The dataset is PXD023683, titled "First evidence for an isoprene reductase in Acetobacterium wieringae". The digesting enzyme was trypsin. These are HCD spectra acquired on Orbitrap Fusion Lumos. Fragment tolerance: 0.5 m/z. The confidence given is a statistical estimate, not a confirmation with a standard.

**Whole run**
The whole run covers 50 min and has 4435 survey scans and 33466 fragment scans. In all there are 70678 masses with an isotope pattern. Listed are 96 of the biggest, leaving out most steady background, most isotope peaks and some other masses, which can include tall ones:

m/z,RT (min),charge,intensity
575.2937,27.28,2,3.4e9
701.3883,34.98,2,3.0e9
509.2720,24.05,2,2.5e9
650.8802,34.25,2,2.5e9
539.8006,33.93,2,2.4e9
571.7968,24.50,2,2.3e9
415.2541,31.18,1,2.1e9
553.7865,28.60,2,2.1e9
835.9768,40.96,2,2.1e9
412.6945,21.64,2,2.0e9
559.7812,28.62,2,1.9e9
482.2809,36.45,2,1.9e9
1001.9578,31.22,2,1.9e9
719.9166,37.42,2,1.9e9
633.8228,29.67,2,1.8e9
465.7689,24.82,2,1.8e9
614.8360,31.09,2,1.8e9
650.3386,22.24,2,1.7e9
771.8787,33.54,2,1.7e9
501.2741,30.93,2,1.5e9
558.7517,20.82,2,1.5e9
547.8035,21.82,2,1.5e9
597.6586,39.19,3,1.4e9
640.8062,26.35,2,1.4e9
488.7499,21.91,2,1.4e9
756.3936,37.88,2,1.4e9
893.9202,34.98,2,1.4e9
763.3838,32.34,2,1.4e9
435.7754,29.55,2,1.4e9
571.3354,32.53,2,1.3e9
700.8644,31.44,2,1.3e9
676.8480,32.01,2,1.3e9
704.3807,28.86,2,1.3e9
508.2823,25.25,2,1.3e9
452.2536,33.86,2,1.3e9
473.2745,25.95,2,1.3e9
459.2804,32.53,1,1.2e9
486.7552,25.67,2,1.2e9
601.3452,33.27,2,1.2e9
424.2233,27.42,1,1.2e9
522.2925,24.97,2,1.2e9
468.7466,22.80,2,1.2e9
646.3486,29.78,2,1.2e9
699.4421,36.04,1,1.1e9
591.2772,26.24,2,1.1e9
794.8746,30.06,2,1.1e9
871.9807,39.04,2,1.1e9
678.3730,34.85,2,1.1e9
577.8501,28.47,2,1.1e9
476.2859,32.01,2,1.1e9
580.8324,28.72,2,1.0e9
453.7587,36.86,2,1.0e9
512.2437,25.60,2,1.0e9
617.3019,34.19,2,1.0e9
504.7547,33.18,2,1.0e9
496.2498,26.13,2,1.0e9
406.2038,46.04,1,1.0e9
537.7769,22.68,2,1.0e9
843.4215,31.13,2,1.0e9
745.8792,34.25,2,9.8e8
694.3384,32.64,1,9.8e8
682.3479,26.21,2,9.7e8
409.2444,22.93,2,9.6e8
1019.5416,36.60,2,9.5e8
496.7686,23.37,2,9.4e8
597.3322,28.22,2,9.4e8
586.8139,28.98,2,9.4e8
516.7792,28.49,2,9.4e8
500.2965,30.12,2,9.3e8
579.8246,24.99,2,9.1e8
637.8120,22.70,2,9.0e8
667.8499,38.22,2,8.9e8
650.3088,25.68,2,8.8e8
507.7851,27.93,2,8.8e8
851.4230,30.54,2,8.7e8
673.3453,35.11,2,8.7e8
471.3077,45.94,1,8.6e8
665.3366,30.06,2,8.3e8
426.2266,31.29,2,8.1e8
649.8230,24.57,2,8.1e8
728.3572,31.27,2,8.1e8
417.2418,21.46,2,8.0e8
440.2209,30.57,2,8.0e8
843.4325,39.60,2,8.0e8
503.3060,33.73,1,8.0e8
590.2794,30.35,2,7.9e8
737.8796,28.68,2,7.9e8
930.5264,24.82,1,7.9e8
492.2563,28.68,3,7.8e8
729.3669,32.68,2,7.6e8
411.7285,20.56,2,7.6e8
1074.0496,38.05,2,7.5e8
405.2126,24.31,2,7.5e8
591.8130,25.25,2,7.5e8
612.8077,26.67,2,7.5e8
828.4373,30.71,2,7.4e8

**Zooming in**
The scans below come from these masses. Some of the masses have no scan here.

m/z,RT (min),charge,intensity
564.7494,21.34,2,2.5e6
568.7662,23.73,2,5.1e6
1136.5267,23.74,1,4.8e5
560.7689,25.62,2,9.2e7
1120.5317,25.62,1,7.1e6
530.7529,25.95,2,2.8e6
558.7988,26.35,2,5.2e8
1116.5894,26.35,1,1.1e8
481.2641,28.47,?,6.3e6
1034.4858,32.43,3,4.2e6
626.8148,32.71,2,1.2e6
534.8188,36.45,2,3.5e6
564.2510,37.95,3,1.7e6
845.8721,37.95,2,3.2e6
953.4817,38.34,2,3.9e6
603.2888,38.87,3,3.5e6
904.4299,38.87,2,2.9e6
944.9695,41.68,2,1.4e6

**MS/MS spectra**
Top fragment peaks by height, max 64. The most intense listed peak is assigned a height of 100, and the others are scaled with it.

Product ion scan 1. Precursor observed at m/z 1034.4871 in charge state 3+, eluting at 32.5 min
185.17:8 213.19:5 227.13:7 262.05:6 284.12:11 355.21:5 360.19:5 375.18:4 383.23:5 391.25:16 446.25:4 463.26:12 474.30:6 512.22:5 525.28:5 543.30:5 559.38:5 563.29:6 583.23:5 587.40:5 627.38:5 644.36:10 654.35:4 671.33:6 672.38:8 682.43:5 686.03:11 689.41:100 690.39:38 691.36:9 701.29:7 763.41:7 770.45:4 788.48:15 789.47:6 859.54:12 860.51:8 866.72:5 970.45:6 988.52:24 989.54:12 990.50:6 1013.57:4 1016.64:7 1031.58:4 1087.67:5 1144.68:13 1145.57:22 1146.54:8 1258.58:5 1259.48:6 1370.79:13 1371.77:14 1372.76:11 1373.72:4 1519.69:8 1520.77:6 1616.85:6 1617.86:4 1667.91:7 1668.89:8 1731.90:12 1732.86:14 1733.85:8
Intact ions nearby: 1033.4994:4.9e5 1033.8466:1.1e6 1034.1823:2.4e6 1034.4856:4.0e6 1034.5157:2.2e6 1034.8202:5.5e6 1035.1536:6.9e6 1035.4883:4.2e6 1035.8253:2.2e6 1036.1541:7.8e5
Identified fragments: 463.26 y4, 689.41 y6, 788.48 y7, 859.54 y8, 988.52 y9, 1087.67 y10, 1144.68 y11, 1370.79 y13, 686.03 y13²⁺, 1371.77 y25²⁺, 213.19 b2, 360.19 b3, 474.30 b4, 587.40 b5, 644.36 b6, 1031.58 b9, 1616.85 b14, 1731.90 b15, 671.33 y6-H2O, 672.38 y6-NH3, 770.45 y7-H2O, 627.38 b6-NH3, 1013.57 b9-H2O, 185.17 a2, 559.38 a5, 690.39 y6+i, 860.51 y8+i, 989.54 y9+i, 1617.86 b14+i, 1732.86 b15+i
Peptide candidates:
- LVM[Oxidation]NLGYSHPVEMEDPEGVEAVPETNTK - 99%

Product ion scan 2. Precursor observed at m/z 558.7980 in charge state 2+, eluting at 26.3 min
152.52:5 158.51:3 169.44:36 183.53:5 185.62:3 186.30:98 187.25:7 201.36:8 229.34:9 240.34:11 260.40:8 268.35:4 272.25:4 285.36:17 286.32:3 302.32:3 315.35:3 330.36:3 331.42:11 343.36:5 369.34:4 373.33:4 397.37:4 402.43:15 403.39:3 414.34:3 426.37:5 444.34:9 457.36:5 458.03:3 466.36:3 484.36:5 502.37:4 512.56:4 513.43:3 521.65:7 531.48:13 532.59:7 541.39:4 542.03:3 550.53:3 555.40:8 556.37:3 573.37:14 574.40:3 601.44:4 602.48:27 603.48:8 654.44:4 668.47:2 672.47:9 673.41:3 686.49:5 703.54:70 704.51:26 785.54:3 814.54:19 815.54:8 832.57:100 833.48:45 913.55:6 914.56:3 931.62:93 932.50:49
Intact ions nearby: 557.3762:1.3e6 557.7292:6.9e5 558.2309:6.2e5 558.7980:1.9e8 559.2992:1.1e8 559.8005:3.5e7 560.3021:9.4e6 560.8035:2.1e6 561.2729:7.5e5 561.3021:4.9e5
Identified fragments: 260.40 y2, 331.42 y3, 402.43 y4, 531.48 y5, 602.48 y6, 703.54 y7, 832.57 y8, 931.62 y9, 466.36 y9²⁺, 186.30 b2, 285.36 b3, 414.34 b4, 686.49 y7-NH3, 814.54 y8-H2O, 913.55 y9-H2O, 268.35 b3-NH3, 397.37 b4-NH3, 403.39 y4+i, 603.48 y6+i, 704.51 y7+i, 833.48 y8+i, 932.50 y9+i
Peptide candidates:
- GQVETAEAAIK - 99%

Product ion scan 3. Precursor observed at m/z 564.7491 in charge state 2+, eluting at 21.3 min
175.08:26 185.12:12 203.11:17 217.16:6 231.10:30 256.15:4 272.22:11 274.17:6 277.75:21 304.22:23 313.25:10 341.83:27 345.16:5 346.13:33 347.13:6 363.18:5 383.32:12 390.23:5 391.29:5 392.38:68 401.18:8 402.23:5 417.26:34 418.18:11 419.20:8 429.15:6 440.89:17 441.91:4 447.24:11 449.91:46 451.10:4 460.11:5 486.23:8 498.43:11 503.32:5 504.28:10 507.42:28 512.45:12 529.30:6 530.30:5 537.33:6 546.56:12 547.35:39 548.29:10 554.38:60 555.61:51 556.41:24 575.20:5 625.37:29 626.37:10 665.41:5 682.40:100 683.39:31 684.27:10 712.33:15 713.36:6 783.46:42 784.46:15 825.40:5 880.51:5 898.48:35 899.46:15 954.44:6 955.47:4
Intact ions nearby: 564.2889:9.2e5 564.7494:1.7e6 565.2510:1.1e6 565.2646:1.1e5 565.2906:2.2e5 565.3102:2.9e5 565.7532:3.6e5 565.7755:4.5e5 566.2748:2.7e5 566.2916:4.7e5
Identified fragments: 175.08 y1, 304.22 y2, 417.26 y3, 554.38 y4, 625.37 y5, 313.25 y5²⁺, 682.40 y6, 341.83 y6²⁺, 783.46 y7, 392.38 y7²⁺, 898.48 y8, 449.91 y8²⁺, 507.42 y9²⁺, 231.10 b2, 346.13 b3, 447.24 b4, 504.28 b5, 575.20 b6, 712.33 b7, 825.40 b8, 954.44 b9, 537.33 y4-NH3, 665.41 y6-NH3, 880.51 y8-H2O, 440.89 y8-H2O²⁺, 498.43 y9-H2O²⁺, 429.15 b4-H2O, 486.23 b5-H2O, 203.11 a2, 418.18 y3+i, 626.37 y5+i, 683.39 y6+i, 713.36 b7+i, 784.46 y7+i, 899.46 y8+i, 955.47 b9+i
Peptide candidates:
- DDDTGAHIER - 99%

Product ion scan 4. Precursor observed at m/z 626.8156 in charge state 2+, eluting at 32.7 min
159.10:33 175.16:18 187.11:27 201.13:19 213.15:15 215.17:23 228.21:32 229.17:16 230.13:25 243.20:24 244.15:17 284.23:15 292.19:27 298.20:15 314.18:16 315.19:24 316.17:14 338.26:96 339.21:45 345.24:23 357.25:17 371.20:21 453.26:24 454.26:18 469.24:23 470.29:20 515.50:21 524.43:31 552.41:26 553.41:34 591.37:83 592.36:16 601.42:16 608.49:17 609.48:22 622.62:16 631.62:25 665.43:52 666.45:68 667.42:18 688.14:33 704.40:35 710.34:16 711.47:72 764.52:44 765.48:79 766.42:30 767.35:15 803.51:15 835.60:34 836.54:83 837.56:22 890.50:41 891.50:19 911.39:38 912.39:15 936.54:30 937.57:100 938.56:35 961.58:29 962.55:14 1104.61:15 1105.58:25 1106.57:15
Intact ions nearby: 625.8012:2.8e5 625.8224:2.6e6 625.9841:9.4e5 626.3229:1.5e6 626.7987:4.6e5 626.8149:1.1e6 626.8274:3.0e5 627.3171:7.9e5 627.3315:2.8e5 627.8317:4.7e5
Identified fragments: no assignments
Peptide candidates: no confident match

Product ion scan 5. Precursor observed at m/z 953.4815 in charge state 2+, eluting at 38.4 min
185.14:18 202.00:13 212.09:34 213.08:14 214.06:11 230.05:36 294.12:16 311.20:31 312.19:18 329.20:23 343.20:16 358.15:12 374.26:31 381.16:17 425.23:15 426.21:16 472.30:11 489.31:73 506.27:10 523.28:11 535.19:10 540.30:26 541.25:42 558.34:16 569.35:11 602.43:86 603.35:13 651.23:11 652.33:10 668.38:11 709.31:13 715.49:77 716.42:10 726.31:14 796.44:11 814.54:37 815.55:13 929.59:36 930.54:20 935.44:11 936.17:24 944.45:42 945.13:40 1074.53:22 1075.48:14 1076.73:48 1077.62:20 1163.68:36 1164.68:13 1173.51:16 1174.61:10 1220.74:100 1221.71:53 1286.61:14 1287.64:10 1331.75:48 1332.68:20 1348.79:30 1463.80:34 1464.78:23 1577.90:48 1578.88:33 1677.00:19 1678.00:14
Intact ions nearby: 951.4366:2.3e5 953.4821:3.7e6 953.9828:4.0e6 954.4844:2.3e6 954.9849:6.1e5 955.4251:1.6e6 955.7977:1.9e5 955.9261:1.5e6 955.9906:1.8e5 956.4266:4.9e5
Identified fragments: 374.26 y3, 489.31 y4, 602.43 y5, 715.49 y6, 814.54 y7, 929.59 y8, 1076.73 y9, 1163.68 y10, 1220.74 y11, 1348.79 y12, 1463.80 y13, 1577.90 y14, 1677.00 y15, 230.05 b2, 329.20 b3, 558.34 b5, 472.30 y4-NH3, 1331.75 y12-NH3, 212.09 b2-H2O, 311.20 b3-H2O, 425.23 b4-H2O, 426.21 b4-NH3, 540.30 b5-H2O, 541.25 b5-NH3, 668.38 b6-H2O, 726.31 b7-NH3, 1074.53 b10-H2O, 1173.51 b11-H2O, 1286.61 b12-H2O, 944.45 p-H2O²⁺, 603.35 y5+i, 716.42 y6+i, 815.55 y7+i, 930.54 y8+i, 1077.62 y9+i, 1164.68 y10+i, 1174.61 b11-H2O+i, 1221.71 y11+i, 1332.68 y12-NH3+i, 1464.78 y13+i, 1578.88 y14+i, 1678.00 y15+i
Peptide candidates:
- QTVNDQGSFDVIIDNIK - 99%

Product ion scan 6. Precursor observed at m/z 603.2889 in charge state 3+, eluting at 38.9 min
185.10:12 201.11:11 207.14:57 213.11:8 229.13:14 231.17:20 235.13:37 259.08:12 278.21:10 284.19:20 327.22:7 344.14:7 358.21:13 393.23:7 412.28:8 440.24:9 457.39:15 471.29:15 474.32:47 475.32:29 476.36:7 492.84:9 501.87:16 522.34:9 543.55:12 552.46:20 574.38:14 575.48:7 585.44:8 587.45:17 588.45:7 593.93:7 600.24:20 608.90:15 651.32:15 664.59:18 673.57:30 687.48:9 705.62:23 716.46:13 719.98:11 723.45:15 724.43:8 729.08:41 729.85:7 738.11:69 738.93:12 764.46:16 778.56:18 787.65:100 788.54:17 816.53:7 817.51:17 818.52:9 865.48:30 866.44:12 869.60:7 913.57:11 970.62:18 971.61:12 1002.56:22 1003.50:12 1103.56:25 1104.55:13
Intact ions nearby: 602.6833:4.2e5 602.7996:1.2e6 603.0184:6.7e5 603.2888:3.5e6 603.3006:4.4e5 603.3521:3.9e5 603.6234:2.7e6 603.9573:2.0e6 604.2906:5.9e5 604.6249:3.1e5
Identified fragments: 393.23 y3, 522.34 y4, 651.32 y5, 764.46 y6, 865.48 y7, 1002.56 y8, 501.87 y8²⁺, 1103.56 y9, 552.46 y9²⁺, 608.90 y10²⁺, 673.57 y11²⁺, 738.11 y12²⁺, 787.65 y13²⁺, 235.13 b2, 817.51 b14²⁺, 664.59 y11-H2O²⁺, 729.08 y12-H2O²⁺, 687.48 b6-H2O, 207.14 a2, 866.44 y7+i, 1003.50 y8+i, 1104.55 y9+i
Peptide candidates:
- AYVEEITHTLEEMSR - 99%

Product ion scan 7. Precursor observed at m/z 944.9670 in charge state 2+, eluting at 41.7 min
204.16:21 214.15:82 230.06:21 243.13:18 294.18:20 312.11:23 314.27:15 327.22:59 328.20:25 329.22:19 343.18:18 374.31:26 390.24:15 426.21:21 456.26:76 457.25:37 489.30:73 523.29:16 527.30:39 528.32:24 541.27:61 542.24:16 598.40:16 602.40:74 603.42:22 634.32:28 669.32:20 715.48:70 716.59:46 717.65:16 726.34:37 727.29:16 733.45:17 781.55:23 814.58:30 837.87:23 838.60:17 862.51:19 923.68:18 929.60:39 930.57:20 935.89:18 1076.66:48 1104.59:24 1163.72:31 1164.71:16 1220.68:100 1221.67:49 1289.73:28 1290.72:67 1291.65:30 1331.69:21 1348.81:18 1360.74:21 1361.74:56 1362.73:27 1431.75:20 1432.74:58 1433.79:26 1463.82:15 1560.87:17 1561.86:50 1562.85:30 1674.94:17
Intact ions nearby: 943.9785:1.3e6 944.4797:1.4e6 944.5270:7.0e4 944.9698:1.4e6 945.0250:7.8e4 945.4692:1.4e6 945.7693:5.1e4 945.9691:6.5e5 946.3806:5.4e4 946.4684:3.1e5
Against scan 5, the neutral mass is about 17.03 Da lighter. Shared peaks include that scan's y6, y7, y8, y9, y10, y11, y12 and y13. Moved by the same mass: that scan's b3 to 312.11, b5 to 541.27.
Identified fragments: 374.31 y3, 489.30 y4, 602.40 y5, 715.48 y6, 814.58 y7, 929.60 y8, 1076.66 y9, 1163.72 y10, 1220.68 y11, 1348.81 y12, 1463.82 y13, 312.11 b3, 426.21 b4, 541.27 b5, 669.32 b6, 726.34 b7, 243.13 y2-NH3, 1331.69 y12-NH3, 1560.87 y14-NH3, 294.18 b3-H2O, 523.29 b5-H2O, 935.89 p-H2O²⁺, 542.24 b5+i, 603.42 y5+i, 727.29 b7+i, 930.57 y8+i, 1164.71 y10+i, 1221.67 y11+i
Peptide candidates:
- [Gln->pyro-Glu]-QTVNDQGSFDVIIDNIK - 99%

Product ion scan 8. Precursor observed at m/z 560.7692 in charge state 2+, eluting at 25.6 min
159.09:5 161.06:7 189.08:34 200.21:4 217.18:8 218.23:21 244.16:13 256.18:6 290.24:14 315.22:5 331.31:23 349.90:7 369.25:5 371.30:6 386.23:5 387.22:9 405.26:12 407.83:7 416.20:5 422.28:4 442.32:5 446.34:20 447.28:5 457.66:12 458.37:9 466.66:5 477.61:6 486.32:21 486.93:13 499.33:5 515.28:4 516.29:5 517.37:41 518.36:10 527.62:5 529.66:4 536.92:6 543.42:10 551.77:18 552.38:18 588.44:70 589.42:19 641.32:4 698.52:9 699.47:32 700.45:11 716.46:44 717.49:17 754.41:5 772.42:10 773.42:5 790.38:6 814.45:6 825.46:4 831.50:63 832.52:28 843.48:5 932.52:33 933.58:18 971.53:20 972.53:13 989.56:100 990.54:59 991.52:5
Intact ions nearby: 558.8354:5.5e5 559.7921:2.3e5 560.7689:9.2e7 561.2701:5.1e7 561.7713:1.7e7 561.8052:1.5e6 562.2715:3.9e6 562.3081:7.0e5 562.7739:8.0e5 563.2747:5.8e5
Identified fragments: 218.23 y2, 331.31 y3, 446.34 y4, 517.37 y5, 588.44 y6, 716.46 y7, 831.50 y8, 932.52 y9, 989.56 y10, 189.08 b2, 290.24 b3, 405.26 b4, 790.38 b8, 200.21 y2-H2O, 499.33 y5-H2O, 698.52 y7-H2O, 699.47 y7-NH3, 814.45 y8-NH3, 971.53 y10-H2O, 486.32 y10-H2O²⁺, 387.22 b4-H2O, 515.28 b5-H2O, 516.29 b5-NH3, 772.42 b8-H2O, 161.06 a2, 551.77 p-H2O²⁺, 447.28 y4+i, 518.36 y5+i, 589.42 y6+i, 700.45 y7-NH3+i, 717.49 y7+i, 832.52 y8+i, 933.58 y9+i, 990.54 y10+i
Peptide candidates:
- MGTDQAADLAK - 99%

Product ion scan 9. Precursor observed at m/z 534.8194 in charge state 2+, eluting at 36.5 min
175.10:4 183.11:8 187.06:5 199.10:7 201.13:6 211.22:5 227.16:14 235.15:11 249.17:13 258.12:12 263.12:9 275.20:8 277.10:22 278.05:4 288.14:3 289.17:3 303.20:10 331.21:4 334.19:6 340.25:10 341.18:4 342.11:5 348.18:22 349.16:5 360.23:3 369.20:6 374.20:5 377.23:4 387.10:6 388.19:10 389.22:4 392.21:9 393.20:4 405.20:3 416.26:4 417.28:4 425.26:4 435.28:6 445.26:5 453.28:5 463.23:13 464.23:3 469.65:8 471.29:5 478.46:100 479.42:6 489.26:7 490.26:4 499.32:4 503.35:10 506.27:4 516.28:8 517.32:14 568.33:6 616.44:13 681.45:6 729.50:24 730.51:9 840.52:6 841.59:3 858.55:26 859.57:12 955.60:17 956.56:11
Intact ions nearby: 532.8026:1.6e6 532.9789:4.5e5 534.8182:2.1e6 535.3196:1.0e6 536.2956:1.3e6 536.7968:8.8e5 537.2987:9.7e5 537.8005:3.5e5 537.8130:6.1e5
Identified fragments: 275.20 y2, 388.19 y3, 503.35 y4, 616.44 y5, 729.50 y6, 858.55 y7, 955.60 y8, 478.46 y8²⁺, 211.22 b2, 340.25 b3, 453.28 b4, 681.45 b6, 258.12 y2-NH3, 840.52 y7-H2O, 435.28 b4-H2O, 183.11 a2, 730.51 y6+i, 859.57 y7+i, 956.56 y8+i
Peptide candidates:
- LPELLDLQK - 99%

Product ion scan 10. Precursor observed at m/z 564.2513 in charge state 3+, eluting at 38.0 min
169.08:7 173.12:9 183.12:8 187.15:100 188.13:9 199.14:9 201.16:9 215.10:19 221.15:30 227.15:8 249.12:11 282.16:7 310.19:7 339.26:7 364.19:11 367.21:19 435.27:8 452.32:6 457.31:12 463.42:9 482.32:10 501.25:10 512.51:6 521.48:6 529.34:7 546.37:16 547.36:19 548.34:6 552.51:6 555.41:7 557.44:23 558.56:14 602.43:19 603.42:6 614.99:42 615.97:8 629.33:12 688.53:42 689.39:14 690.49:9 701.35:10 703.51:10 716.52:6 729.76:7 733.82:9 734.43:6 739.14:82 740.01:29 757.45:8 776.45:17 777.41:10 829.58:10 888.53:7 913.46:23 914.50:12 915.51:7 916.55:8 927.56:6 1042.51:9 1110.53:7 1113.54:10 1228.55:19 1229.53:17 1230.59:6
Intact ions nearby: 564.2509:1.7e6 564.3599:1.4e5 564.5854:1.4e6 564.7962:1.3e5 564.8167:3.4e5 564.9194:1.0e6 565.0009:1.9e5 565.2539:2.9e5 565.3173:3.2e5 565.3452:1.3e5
Identified fragments: 310.19 y2, 367.21 y3, 482.32 y4, 629.33 y5, 776.45 y6, 913.46 y7, 457.31 y7²⁺, 1042.51 y8, 1113.54 y9, 557.44 y9²⁺, 1228.55 y10, 614.99 y10²⁺, 688.53 y11²⁺, 739.14 y12²⁺, 215.10 b2, 729.76 y12-H2O²⁺, 187.15 a2, 435.27 a4, 777.41 y6+i, 914.50 y7+i, 1229.53 y10+i
Peptide candidates:
- DVTFDAEHFFDGYK - 99%

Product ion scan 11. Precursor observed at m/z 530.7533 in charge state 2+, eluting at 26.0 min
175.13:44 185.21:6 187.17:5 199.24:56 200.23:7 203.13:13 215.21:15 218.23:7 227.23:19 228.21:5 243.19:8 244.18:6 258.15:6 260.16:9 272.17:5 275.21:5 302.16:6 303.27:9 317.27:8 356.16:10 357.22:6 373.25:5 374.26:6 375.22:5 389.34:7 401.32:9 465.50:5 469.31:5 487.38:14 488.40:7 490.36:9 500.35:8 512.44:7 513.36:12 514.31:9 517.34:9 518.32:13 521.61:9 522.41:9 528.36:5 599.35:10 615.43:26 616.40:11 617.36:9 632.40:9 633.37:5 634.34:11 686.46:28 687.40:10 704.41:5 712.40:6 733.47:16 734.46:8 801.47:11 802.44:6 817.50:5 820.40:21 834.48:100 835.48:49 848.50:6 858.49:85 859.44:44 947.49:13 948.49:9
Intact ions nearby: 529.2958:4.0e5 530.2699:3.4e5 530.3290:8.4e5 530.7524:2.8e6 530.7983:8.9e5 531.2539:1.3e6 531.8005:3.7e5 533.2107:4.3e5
Identified fragments: 389.34 y3, 518.32 y4, 615.43 y5, 686.46 y6, 801.47 y7, 401.32 y7²⁺, 858.49 y8, 203.13 b2, 375.22 b4, 500.35 y4-H2O, 185.21 b2-H2O, 175.13 a2, 260.16 b3 or y2, 616.40 y5+i, 687.40 y6+i, 802.44 y7+i, 859.44 y8+i
Peptide candidates:
- AMGDAPEEIK - 99%

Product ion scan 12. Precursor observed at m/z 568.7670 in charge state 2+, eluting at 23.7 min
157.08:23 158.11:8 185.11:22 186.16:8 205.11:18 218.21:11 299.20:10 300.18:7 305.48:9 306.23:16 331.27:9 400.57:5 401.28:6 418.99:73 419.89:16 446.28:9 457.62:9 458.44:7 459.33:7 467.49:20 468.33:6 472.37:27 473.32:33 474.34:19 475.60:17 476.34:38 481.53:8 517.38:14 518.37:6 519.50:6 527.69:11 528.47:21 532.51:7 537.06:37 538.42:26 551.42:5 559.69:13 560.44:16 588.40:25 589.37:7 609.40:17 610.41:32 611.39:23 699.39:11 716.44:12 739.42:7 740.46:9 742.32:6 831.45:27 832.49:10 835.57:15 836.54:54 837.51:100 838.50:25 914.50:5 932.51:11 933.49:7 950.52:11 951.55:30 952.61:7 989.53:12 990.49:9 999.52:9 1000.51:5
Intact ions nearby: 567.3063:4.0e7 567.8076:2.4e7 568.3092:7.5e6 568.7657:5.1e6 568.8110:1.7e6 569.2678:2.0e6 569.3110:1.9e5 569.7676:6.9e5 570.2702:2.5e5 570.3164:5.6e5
Compared with scan 8, this peptide measures about 16.00 Da heavier. Shared peaks include scan 8's y3, y4, y5, y6, y7, y8, y9 and y10. Shifted by that mass: that scan's b2 to 205.11, b3 to 306.23.
Identified fragments: 218.21 y2, 331.27 y3, 446.28 y4, 517.38 y5, 588.40 y6, 716.44 y7, 831.45 y8, 932.51 y9, 989.53 y10, 205.11 b2, 306.23 b3, 699.39 y7-NH3, 914.50 y9-H2O, 559.69 p-H2O²⁺, 518.37 y5+i, 589.37 y6+i, 832.49 y8+i, 933.49 y9+i
Peptide candidates:
- M[Oxidation]GTDQAADLAK - 99%

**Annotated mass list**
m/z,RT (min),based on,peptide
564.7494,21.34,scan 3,DDDTGAHIER
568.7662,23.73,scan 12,M[Oxidation]GTDQAADLAK
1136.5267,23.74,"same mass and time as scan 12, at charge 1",M[Oxidation]GTDQAADLAK
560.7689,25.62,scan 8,MGTDQAADLAK
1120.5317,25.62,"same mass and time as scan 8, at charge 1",MGTDQAADLAK
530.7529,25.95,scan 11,AMGDAPEEIK
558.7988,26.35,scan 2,GQVETAEAAIK
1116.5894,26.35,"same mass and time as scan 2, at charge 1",GQVETAEAAIK
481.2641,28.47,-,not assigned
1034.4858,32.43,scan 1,LVM[Oxidation]NLGYSHPVEMEDPEGVEAVPETNTK
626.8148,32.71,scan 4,not assigned
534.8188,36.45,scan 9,LPELLDLQK
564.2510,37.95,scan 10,DVTFDAEHFFDGYK
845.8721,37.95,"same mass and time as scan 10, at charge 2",DVTFDAEHFFDGYK
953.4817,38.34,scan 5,QTVNDQGSFDVIIDNIK
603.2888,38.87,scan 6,AYVEEITHTLEEMSR
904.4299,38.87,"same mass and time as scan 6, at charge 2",AYVEEITHTLEEMSR
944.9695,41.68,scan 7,[Gln->pyro-Glu]-QTVNDQGSFDVIIDNIK